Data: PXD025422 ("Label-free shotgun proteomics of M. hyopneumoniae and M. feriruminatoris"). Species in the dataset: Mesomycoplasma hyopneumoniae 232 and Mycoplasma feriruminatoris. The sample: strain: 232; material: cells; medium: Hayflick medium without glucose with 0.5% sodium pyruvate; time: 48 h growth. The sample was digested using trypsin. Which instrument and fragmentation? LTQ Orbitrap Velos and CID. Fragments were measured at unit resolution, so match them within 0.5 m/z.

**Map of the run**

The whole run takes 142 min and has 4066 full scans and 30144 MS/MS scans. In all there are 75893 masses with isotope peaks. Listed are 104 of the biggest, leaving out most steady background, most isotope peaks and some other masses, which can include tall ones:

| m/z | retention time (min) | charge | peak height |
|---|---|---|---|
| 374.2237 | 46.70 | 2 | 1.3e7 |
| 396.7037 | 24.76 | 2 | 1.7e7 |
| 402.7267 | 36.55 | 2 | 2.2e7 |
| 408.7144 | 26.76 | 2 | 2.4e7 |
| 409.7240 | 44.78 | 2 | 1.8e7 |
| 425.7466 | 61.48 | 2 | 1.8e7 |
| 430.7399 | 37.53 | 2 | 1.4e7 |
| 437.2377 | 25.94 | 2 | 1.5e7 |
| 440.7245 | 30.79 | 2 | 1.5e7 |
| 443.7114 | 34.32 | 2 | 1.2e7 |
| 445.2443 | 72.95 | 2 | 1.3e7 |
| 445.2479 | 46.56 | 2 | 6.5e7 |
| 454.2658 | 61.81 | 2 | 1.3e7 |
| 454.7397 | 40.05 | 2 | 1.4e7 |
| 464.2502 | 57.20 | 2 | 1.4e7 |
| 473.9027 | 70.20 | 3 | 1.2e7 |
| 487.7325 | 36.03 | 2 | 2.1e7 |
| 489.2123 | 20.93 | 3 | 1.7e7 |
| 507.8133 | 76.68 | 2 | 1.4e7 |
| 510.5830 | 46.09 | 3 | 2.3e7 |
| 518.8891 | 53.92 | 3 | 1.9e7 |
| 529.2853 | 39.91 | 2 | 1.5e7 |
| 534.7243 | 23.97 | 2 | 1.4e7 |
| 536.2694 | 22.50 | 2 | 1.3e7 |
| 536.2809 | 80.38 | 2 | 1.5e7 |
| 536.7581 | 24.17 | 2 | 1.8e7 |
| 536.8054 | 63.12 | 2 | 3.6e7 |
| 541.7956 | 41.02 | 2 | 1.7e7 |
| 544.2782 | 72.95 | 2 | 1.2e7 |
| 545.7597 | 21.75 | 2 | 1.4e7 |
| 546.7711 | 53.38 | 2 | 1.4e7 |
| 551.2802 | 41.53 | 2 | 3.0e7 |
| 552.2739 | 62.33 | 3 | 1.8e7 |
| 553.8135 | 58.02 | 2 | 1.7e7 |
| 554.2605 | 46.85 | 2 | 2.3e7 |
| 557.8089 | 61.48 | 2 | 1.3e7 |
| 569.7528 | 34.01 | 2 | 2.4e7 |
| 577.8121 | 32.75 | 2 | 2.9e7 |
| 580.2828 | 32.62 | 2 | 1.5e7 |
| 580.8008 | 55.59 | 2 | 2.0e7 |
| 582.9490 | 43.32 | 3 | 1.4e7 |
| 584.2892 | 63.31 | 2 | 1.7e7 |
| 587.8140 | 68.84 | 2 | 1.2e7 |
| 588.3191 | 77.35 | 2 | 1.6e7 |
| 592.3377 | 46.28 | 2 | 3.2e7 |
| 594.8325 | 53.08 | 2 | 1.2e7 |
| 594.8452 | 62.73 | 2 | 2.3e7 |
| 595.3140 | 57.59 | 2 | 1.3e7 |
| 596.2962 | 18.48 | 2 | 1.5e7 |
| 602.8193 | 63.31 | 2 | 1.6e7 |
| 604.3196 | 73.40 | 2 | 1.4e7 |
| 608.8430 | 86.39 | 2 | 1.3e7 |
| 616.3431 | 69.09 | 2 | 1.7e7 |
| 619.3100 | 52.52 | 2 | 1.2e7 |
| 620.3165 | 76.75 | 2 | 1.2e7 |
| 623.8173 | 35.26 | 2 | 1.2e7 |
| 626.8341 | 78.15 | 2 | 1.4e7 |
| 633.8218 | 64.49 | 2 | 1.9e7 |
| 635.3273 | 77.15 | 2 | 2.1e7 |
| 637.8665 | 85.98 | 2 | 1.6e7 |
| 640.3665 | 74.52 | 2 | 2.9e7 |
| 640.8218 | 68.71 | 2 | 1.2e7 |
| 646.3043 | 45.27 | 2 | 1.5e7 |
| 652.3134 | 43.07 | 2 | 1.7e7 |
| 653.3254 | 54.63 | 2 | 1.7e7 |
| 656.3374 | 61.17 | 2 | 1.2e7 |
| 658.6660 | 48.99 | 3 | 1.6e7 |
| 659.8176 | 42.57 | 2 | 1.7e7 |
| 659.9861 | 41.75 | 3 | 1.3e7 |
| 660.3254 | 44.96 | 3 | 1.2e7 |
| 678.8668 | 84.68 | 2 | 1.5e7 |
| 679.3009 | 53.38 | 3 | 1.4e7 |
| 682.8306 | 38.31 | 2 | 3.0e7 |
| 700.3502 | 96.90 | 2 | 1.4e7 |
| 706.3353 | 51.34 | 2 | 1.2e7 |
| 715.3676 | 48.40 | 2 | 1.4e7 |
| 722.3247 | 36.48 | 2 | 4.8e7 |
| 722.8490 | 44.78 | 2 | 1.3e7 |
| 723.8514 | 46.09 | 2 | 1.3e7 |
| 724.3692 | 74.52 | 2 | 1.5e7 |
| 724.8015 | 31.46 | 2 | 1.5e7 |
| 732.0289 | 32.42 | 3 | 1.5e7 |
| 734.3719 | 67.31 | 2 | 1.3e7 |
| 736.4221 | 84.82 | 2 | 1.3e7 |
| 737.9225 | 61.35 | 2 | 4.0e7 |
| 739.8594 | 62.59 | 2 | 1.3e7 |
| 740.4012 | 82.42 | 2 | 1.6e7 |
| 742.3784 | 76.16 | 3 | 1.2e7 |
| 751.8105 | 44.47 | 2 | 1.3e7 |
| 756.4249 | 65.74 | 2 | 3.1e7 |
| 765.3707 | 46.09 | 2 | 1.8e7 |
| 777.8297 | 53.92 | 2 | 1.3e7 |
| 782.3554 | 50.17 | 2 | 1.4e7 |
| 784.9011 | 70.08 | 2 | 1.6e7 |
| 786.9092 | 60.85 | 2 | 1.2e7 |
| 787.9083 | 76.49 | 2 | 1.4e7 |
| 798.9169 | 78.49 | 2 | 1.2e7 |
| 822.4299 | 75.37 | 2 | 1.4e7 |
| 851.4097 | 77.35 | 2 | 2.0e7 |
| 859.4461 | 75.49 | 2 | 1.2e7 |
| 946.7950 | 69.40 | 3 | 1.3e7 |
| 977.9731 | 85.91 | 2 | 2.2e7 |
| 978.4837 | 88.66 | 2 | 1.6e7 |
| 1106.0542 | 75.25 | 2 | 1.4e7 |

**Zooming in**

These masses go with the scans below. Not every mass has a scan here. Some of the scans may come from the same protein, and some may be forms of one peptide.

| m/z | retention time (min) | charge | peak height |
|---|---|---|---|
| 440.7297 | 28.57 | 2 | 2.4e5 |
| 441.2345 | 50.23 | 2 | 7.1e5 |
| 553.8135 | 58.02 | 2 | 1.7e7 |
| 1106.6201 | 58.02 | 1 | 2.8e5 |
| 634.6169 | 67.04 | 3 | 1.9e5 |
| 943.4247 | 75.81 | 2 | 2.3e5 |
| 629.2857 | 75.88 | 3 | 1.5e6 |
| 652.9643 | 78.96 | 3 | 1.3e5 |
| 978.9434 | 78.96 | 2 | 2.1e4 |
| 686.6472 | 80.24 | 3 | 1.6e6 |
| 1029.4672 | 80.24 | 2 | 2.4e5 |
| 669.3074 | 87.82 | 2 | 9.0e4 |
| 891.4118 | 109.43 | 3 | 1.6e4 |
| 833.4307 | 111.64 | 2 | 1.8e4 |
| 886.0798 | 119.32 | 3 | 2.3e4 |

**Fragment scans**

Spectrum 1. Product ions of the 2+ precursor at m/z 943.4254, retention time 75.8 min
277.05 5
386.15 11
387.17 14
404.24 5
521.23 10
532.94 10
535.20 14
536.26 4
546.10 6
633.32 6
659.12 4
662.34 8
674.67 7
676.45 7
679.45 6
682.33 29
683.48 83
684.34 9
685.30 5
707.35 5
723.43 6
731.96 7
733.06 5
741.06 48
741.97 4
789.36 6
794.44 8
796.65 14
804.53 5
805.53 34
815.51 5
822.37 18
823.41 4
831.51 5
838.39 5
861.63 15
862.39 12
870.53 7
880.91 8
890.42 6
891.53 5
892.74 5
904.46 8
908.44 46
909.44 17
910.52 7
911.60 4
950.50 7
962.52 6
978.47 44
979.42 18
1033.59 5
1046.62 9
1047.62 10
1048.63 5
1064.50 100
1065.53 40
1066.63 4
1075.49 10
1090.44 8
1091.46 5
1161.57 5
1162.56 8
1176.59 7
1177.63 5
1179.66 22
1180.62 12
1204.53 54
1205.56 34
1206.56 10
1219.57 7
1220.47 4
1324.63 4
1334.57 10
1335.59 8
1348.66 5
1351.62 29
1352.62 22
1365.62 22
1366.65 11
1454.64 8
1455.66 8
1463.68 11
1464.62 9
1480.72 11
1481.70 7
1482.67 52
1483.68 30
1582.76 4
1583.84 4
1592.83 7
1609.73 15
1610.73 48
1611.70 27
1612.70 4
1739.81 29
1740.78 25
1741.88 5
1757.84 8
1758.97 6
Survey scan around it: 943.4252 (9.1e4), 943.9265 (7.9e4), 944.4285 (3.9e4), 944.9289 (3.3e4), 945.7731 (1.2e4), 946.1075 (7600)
Proposed peptide: YLEDWDRPEFMQEK (confidence 99%)
Ion assignments:
277.05  b_2
386.15  y_3-H2O
387.17  y_3-NH3
404.24  y_3
521.23  b_4
532.94  y_8++
535.20  y_4
536.26  y_4 isotope
679.45  a_5
682.33  y_5
683.48  y_10++
707.35  b_5
741.06  y_11++
794.44  a_6 or y_6-NH3
805.53  y_12++
822.37  b_6
823.41  b_6 isotope
890.42  y_7-H2O
908.44  y_7
909.44  y_7 isotope
950.50  a_7
978.47  b_7
979.42  b_7 isotope
1046.62  y_8-H2O
1064.50  y_8
1065.53  y_8 isotope
1075.49  b_8
1161.57  y_9-H2O
1162.56  y_9-NH3
1176.59  a_9
1179.66  y_9
1180.62  y_9 isotope
1204.53  b_9
1205.56  b_9 isotope
1334.57  b_10-NH3
1335.59  b_10-NH3 isotope
1348.66  y_10-NH3
1351.62  b_10
1352.62  b_10 isotope
1365.62  y_10
1366.65  y_10 isotope
1454.64  a_11
1463.68  y_11-NH3
1480.72  y_11
1481.70  y_11 isotope
1482.67  b_11
1483.68  b_11 isotope
1582.76  a_12
1609.73  y_12
1610.73  b_12
1611.70  b_12 isotope
1739.81  b_13
1740.78  b_13 isotope

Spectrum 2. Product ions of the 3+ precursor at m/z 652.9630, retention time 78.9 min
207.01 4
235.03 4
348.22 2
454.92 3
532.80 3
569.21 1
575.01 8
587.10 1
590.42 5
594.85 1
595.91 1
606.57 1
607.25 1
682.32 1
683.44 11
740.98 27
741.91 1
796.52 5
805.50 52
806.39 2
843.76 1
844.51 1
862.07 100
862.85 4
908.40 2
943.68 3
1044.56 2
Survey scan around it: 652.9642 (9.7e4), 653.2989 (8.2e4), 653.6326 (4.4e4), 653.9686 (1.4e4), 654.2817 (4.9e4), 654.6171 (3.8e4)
Relative to scan 1, the neutral mass is about 71.03 Da heavier. Recurring here: that scan's y_7, y_8++, y_10++, y_11++ and y_12++. Shifted by that mass: scan 1's b_2 to 348.22 (b_3 here).
Proposed peptide: AYLEDWDRPEFMQEK (confidence 99%)
Ion assignments:
207.01  a_2
235.03  b_2
348.22  b_3
454.92  y_7++
532.80  y_8++
575.01  y_13+++
590.42  y_9++
683.44  y_10++
740.98  y_11++
796.52  y_12-H2O++
805.50  y_12++
862.07  y_13++
908.40  y_7
943.68  y_14++

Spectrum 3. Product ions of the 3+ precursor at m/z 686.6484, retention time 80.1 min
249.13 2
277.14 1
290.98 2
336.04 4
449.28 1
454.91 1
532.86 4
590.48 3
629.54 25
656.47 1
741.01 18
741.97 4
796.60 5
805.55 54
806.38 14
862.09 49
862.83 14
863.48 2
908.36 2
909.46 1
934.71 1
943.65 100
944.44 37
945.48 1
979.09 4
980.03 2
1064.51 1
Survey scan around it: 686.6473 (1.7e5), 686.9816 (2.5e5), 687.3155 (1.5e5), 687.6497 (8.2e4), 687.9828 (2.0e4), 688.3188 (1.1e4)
Relative to scan 2, this peptide measures about 101.06 Da heavier. Shared peaks include scan 2's y_7, y_8++, y_9++, y_11++, y_12++, y_13++ and y_14++. Moved by the same mass: scan 2's b_2 to 336.04 (b_3 here), b_3 to 449.28 (b_4 here).
Proposed peptide: TAYLEDWDRPEFMQEK (confidence 99%)
Ion assignments:
336.04  b_3
449.28  b_4
532.86  y_8++
590.48  y_9++
629.54  y_14+++
741.01  y_11++
796.60  y_12-H2O++
805.55  y_12++
862.09  y_13++
908.36  y_7
909.46  y_7 isotope
943.65  y_14++
979.09  y_15++
1064.51  y_8

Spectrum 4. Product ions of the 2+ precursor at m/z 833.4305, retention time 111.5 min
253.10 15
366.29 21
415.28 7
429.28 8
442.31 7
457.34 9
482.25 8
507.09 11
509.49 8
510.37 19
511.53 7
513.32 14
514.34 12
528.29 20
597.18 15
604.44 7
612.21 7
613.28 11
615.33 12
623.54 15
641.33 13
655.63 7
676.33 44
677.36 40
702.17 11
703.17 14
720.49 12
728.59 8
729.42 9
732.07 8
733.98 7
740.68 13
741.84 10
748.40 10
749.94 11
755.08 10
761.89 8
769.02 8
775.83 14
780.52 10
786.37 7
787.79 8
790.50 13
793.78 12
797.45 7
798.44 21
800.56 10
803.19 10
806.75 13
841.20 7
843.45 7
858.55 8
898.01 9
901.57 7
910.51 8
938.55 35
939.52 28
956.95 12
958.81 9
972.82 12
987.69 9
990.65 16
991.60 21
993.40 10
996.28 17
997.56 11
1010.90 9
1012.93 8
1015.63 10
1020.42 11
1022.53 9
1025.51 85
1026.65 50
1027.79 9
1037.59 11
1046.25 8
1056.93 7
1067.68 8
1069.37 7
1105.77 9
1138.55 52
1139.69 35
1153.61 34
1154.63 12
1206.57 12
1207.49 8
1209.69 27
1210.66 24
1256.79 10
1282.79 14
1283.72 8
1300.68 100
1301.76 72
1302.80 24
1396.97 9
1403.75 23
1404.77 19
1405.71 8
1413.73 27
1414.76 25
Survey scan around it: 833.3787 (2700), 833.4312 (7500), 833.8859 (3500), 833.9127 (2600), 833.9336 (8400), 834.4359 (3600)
Proposed peptide: LTEIALSDFYFLPH (confidence 99%)
Ion assignments:
253.10  y_2
366.29  y_3
429.28  a_4
457.34  b_4
510.37  b_5-H2O
511.53  b_5-H2O isotope
513.32  y_4
528.29  b_5
641.33  b_6
676.33  y_5
728.59  b_7
843.45  b_8
938.55  y_7
990.65  b_9
1025.51  y_8
1026.65  y_8 isotope
1138.55  y_9
1139.69  y_9 isotope
1153.61  b_10
1154.63  b_10 isotope
1209.69  y_10
1210.66  y_10 isotope
1300.68  b_11
1301.76  b_11 isotope
1413.73  b_12
1414.76  b_12 isotope

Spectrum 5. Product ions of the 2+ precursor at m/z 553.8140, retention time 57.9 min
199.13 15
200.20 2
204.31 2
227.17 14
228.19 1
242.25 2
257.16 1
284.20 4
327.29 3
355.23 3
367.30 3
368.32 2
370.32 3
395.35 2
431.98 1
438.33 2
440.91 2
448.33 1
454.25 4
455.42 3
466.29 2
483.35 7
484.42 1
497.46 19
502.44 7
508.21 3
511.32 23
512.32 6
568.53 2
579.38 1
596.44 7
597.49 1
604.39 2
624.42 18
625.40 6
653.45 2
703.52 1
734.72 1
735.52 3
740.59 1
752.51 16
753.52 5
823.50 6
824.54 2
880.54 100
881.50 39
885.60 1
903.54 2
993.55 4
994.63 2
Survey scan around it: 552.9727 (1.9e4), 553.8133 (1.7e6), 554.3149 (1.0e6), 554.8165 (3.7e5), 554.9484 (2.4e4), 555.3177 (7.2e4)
Proposed peptide: LLGAQIGSYGK (confidence 99%)
Ion assignments:
199.13  a_2
227.17  b_2
284.20  b_3
327.29  a_4
355.23  b_4
367.30  y_3
440.91  y_9++
454.25  y_4
466.29  b_5-NH3
483.35  b_5
484.42  b_5 isotope
497.46  y_10++
511.32  y_5
512.32  y_5 isotope
596.44  b_6
597.49  b_6 isotope
624.42  y_6
625.40  y_6 isotope
653.45  b_7
735.52  y_7-NH3
752.51  y_7
753.52  y_7 isotope
823.50  y_8
824.54  y_8 isotope
880.54  y_9
881.50  y_9 isotope
903.54  b_9
993.55  y_10
994.63  y_10 isotope

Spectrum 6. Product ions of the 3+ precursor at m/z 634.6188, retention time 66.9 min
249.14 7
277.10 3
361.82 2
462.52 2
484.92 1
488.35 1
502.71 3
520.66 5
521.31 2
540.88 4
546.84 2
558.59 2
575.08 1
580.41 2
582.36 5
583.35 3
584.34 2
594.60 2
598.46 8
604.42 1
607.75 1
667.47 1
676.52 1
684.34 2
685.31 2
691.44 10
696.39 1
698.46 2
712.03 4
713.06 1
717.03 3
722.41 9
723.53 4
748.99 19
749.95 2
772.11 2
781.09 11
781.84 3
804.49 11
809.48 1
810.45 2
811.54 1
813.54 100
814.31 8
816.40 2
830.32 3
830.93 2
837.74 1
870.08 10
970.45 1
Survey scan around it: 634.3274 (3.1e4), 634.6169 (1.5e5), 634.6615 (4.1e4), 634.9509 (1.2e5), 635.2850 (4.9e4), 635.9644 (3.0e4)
Compared with scan 1, this peptide measures about 16.00 Da heavier. Recurring here: scan 1's b_2 and b_4. Moved by the same mass, divided by the ion's charge: scan 1's y_8++ to 540.88, y_10++ to 691.44, y_11++ to 748.99, y_12++ to 813.54.
Proposed peptide: YLEDWDRPEFM(+15.99)QEK (confidence 90%); alternatively YLEDWDRP(+15.99)EFMQEK (confidence 5%)
Ion assignments, assuming the first:
249.14  a_2
277.10  b_2
521.31  b_4
540.88  y_8++
598.46  y_9++
691.44  y_10++
748.99  y_11++
804.49  y_12-H2O++ or b_6-H2O
813.54  y_12++
870.08  y_13++

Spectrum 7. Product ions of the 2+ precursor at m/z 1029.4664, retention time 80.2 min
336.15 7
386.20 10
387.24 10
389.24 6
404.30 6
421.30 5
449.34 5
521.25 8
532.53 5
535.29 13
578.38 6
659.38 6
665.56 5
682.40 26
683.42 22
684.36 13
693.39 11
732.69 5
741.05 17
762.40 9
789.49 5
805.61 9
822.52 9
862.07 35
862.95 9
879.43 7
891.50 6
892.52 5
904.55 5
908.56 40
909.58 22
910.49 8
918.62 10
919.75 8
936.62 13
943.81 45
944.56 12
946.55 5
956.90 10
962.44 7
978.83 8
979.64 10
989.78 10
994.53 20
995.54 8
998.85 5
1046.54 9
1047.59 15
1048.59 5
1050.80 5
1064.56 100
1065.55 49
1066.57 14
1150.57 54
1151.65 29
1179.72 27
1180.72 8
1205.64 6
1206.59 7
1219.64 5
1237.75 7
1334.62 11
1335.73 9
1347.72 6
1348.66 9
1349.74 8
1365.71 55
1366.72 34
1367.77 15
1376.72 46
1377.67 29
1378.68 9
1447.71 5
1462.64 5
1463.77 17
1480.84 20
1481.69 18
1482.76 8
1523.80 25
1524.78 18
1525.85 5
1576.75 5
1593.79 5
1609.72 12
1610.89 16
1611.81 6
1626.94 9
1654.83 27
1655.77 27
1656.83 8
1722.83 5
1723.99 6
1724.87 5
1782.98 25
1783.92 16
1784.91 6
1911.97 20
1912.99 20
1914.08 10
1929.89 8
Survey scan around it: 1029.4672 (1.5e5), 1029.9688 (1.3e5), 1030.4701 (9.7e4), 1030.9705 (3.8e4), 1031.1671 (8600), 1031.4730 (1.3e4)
Same neutral mass as scan 3, at another charge and at about the same time. Recurring here: that scan's b_3, b_4, y_7, y_8, y_11++, y_12++, y_13++ and y_14++.
Proposed peptide: TAYLEDWDRPEFMQEK (confidence 99%)
Ion assignments:
336.15  b_3
387.24  y_3-NH3
404.30  y_3
421.30  a_4
449.34  b_4
535.29  y_4
578.38  b_5
682.40  y_5
693.39  b_6
741.05  y_11++
805.61  y_12++
862.07  y_13++
879.43  b_7
891.50  y_7-NH3
908.56  y_7
909.58  y_7 isotope
943.81  y_14++
994.53  b_8
995.54  b_8 isotope
1046.54  y_8-H2O
1047.59  y_8-NH3
1048.59  y_8-NH3 isotope
1064.56  y_8
1065.55  y_8 isotope
1150.57  b_9
1151.65  b_9 isotope
1179.72  y_9
1180.72  y_9 isotope
1219.64  a_10
1347.72  y_10-H2O
1348.66  y_10-NH3 or a_11
1365.71  y_10
1366.72  y_10 isotope
1376.72  b_11
1377.67  b_11 isotope
1463.77  y_11-NH3
1480.84  y_11
1481.69  y_11 isotope
1523.80  b_12
1524.78  b_12 isotope
1609.72  y_12
1654.83  b_13
1655.77  b_13 isotope
1722.83  y_13
1723.99  y_13 isotope
1782.98  b_14
1783.92  b_14 isotope
1911.97  b_15
1912.99  b_15 isotope

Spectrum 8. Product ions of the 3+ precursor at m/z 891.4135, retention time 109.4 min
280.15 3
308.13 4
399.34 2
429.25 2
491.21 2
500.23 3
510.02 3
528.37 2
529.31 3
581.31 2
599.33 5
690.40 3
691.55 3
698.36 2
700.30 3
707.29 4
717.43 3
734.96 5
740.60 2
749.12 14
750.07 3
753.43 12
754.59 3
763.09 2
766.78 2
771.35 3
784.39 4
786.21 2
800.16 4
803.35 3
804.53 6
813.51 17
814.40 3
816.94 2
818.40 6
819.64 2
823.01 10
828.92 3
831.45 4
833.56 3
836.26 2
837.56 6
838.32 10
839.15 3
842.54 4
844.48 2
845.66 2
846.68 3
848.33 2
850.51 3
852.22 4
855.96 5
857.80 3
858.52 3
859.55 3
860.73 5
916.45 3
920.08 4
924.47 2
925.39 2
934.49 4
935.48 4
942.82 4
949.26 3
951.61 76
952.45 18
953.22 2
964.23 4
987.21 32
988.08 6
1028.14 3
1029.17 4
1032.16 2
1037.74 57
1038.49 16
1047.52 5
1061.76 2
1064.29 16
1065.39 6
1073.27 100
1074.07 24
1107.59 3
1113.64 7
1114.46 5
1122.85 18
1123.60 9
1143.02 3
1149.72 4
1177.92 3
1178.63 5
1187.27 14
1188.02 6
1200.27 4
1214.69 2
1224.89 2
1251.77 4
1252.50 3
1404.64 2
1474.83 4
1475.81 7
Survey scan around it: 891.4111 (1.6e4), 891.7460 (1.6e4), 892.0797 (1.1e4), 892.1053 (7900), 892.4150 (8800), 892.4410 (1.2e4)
Relative to scan 6, the neutral mass is about 770.38 Da heavier. Shared peaks include scan 6's y_11++ and y_12++. Shifted by that mass: that scan's b_2 to 1047.52 (b_10 here).
Proposed peptide: GLEEVATAYLEDWDRPEFM(+15.99)QEK (confidence 98%)
Ion assignments:
429.25  b_4
528.37  b_5
581.31  b_6-H2O
599.33  b_6
698.36  y_5
700.30  b_7
749.12  y_11++
753.43  b_8-H2O
754.59  b_8-H2O isotope
771.35  b_8
813.51  y_12++
916.45  b_9-H2O
924.47  y_7
934.49  b_9
951.61  y_14++
987.21  y_15++
1037.74  y_16++
1047.52  b_10
1064.29  y_17-H2O++ or y_17-NH3++
1073.27  y_17++
1122.85  y_18++
1187.27  y_19++

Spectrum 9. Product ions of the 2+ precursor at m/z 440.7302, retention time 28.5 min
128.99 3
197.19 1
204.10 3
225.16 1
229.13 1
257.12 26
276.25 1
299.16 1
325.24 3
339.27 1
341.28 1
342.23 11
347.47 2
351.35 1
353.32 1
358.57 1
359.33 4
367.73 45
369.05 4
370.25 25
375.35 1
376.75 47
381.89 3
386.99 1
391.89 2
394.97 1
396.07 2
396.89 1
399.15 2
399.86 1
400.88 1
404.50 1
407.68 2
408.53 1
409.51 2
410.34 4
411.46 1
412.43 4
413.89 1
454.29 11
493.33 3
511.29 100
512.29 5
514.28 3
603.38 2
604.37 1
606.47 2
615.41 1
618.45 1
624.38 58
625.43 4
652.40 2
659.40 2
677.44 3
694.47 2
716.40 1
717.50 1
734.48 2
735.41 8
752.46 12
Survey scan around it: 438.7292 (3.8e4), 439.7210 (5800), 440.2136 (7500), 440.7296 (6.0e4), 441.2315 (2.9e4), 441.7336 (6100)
Compared with scan 5, this peptide measures about 226.17 Da lighter. Recurring here: that scan's y_4, y_5, y_6 and y_7. Shifted by that mass: that scan's b_4 to 128.99 (b_2 here), b_5 to 257.12 (b_3 here), b_6 to 370.25 (b_4 here), b_9 to 677.44 (b_7 here).
Proposed peptide: GAQIGSYGK (confidence 99%)
Ion assignments:
128.99  b_2
204.10  y_2
257.12  b_3
342.23  a_4
367.73  y_7-H2O++
370.25  b_4
376.75  y_7++
410.34  b_5-NH3
411.46  b_5-NH3 isotope
412.43  y_8++
454.29  y_4
493.33  y_5-H2O
511.29  y_5
512.29  y_5 isotope
514.28  b_6
624.38  y_6
625.43  y_6 isotope
659.40  b_7-H2O
677.44  b_7
735.41  y_7-NH3
752.46  y_7

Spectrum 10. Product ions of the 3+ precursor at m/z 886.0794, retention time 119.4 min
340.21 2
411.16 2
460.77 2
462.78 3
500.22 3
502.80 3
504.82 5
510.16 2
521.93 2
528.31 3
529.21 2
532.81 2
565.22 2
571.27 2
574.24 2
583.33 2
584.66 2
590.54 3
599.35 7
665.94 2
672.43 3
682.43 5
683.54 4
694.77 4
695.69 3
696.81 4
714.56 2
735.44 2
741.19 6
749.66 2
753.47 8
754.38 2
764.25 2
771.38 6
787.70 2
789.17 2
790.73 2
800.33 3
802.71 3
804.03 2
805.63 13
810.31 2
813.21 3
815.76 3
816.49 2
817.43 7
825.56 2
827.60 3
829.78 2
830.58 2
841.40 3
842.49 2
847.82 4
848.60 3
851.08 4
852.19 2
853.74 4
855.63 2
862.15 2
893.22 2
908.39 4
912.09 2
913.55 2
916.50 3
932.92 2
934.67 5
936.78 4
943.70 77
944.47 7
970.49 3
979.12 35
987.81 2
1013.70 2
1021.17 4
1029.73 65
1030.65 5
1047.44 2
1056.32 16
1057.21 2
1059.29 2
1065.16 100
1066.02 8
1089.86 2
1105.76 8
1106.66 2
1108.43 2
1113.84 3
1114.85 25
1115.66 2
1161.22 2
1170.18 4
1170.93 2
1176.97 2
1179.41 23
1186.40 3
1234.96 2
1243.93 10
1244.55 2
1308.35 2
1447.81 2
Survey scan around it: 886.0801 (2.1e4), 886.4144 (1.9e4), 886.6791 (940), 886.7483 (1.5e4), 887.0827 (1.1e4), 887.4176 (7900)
Compared with scan 8, this peptide measures about 16.00 Da lighter. The peaks in common include scan 8's b_5, b_6 and b_8. Moved by the same mass, divided by the ion's charge: that scan's y_7 to 908.39, y_12++ to 805.63, y_14++ to 943.70, y_15++ to 979.12, y_16++ to 1029.73.
Proposed peptide: GLEEVATAYLEDWDRPEFMQEK (confidence 99%)
Ion assignments:
528.31  b_5
599.35  b_6
771.38  b_8
805.63  y_12++
862.15  y_13++
908.39  y_7
916.50  b_9-H2O
943.70  y_14++
979.12  y_15++
1029.73  y_16++
1056.32  y_17-H2O++ or y_17-NH3++
1065.16  y_17++
1114.85  y_18++
1179.41  y_9 or y_19++
1243.93  y_20++

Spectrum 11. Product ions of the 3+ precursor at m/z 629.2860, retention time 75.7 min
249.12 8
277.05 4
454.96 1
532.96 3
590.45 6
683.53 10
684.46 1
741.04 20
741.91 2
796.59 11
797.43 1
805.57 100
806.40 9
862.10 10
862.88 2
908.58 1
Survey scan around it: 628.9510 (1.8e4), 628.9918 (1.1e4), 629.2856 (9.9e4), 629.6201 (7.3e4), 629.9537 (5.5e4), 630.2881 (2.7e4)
The same neutral mass as scan 1, in a different charge state and at about the same time. Recurring here: scan 1's b_2, y_8++, y_10++, y_11++ and y_12++.
Proposed peptide: YLEDWDRPEFMQEK (confidence 99%)
Ion assignments:
249.12  a_2
277.05  b_2
532.96  y_8++
590.45  y_9++
683.53  y_10++
741.04  y_11++
796.59  y_12-H2O++
805.57  y_12++
862.10  y_13++

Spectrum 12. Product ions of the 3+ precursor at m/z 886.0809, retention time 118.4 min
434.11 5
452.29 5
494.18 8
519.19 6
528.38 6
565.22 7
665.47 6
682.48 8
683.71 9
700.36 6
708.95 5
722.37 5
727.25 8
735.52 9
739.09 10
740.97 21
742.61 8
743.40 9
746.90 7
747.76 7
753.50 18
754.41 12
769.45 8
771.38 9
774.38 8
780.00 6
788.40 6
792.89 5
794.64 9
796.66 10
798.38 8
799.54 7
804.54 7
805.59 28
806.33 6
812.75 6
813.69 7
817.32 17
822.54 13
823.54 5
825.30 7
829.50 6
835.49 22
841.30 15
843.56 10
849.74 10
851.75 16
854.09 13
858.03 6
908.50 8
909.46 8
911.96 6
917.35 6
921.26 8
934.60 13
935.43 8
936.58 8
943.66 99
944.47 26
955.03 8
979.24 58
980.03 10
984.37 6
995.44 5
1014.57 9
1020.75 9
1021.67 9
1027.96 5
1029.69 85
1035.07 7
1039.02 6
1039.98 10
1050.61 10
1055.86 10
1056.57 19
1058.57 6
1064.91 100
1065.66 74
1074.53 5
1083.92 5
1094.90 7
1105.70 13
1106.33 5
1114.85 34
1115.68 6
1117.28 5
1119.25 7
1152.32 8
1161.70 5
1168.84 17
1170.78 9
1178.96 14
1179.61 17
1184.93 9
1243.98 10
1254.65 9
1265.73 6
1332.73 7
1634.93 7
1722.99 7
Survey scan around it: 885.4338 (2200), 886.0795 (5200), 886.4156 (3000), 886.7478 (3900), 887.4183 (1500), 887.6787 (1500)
The same precursor as scan 10. The peaks in common include scan 10's b_8, y_7, y_12++, y_14++, y_15++, y_16++, y_18++ and y_20++.
Proposed peptide: GLEEVATAYLEDWDRPEFMQEK (confidence 99%)
Ion assignments:
528.38  b_5
665.47  y_5-NH3
683.71  y_10++
700.36  b_7
740.97  y_11++
753.50  b_8-H2O
771.38  b_8
805.59  y_12++
908.50  y_7
934.60  b_9
935.43  b_9 isotope
943.66  y_14++
979.24  y_15++
1020.75  y_16-H2O++
1029.69  y_16++
1064.91  y_17++ or y_8
1105.70  y_18-H2O++
1114.85  y_18++
1161.70  y_9-H2O
1178.96  y_19++
1179.61  y_9
1243.98  y_20++
1722.99  y_13

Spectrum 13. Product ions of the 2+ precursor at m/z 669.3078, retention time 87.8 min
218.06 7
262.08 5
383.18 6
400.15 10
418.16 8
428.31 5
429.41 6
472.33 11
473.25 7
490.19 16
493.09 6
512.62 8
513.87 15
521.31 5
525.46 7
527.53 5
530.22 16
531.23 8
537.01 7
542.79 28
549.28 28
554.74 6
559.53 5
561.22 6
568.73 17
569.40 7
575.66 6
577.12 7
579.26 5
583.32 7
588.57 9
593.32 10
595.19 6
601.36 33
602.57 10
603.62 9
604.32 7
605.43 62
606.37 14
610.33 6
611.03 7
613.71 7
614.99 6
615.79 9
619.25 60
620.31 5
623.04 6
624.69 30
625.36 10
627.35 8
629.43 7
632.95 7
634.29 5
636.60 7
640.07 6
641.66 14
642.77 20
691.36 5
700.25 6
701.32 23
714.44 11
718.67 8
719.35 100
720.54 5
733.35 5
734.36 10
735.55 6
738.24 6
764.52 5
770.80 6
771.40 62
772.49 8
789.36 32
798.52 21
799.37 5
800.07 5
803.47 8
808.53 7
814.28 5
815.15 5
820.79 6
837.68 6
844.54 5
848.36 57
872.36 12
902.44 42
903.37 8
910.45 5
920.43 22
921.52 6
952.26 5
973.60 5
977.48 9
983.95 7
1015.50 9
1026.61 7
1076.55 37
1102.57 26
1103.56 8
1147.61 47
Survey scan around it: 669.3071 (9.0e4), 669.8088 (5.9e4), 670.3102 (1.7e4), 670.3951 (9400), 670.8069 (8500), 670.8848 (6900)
Proposed peptide: GC(+57.02)SLMGLEEVATA (confidence 99%)
Ion assignments:
218.06  b_2
262.08  y_3
400.15  b_4-H2O
418.16  b_4
472.33  y_5-H2O
490.19  y_5
521.31  a_5
549.28  b_5
619.25  y_6
620.31  y_6 isotope
701.32  b_7-H2O
714.44  y_7-H2O
719.35  b_7
720.54  b_7 isotope
789.36  y_8
848.36  b_8
920.43  y_9
921.52  y_9 isotope
977.48  b_9
1015.50  y_10-H2O
1076.55  b_10
1102.57  y_11-H2O
1103.56  y_11-H2O isotope
1147.61  b_11

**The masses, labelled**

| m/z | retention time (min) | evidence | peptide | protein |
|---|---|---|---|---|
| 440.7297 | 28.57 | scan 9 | GAQIGSYGK | nox |
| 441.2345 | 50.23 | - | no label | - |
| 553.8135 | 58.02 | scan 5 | LLGAQIGSYGK | nox |
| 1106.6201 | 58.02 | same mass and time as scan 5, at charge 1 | LLGAQIGSYGK | nox |
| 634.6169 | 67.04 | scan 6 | YLEDWDRPEFM(+15.99)QEK (site uncertain) | nox |
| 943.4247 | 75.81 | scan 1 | YLEDWDRPEFMQEK | nox |
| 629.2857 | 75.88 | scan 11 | YLEDWDRPEFMQEK | nox |
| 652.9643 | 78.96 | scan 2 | AYLEDWDRPEFMQEK | nox |
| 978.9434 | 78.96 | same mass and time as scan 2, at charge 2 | AYLEDWDRPEFMQEK | nox |
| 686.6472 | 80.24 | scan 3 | TAYLEDWDRPEFMQEK | nox |
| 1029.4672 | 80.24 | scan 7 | TAYLEDWDRPEFMQEK | nox |
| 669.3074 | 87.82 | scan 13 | GC(+57.02)SLMGLEEVATA | nox |
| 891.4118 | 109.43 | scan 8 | GLEEVATAYLEDWDRPEFM(+15.99)QEK | nox |
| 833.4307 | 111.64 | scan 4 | LTEIALSDFYFLPH | nox |
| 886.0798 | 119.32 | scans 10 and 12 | GLEEVATAYLEDWDRPEFMQEK | nox |

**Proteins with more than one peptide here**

- Scans 1, 2, 3, 4, 5, 6, 7, 8, 9, 10, 11, 12 and 13: 8 peptides of NADH oxidase (NOxase) (nox, Q601A3, Mesomycoplasma hyopneumoniae). These scans cover residues 349-375, 391-401 and 422-435 of its 460 residues.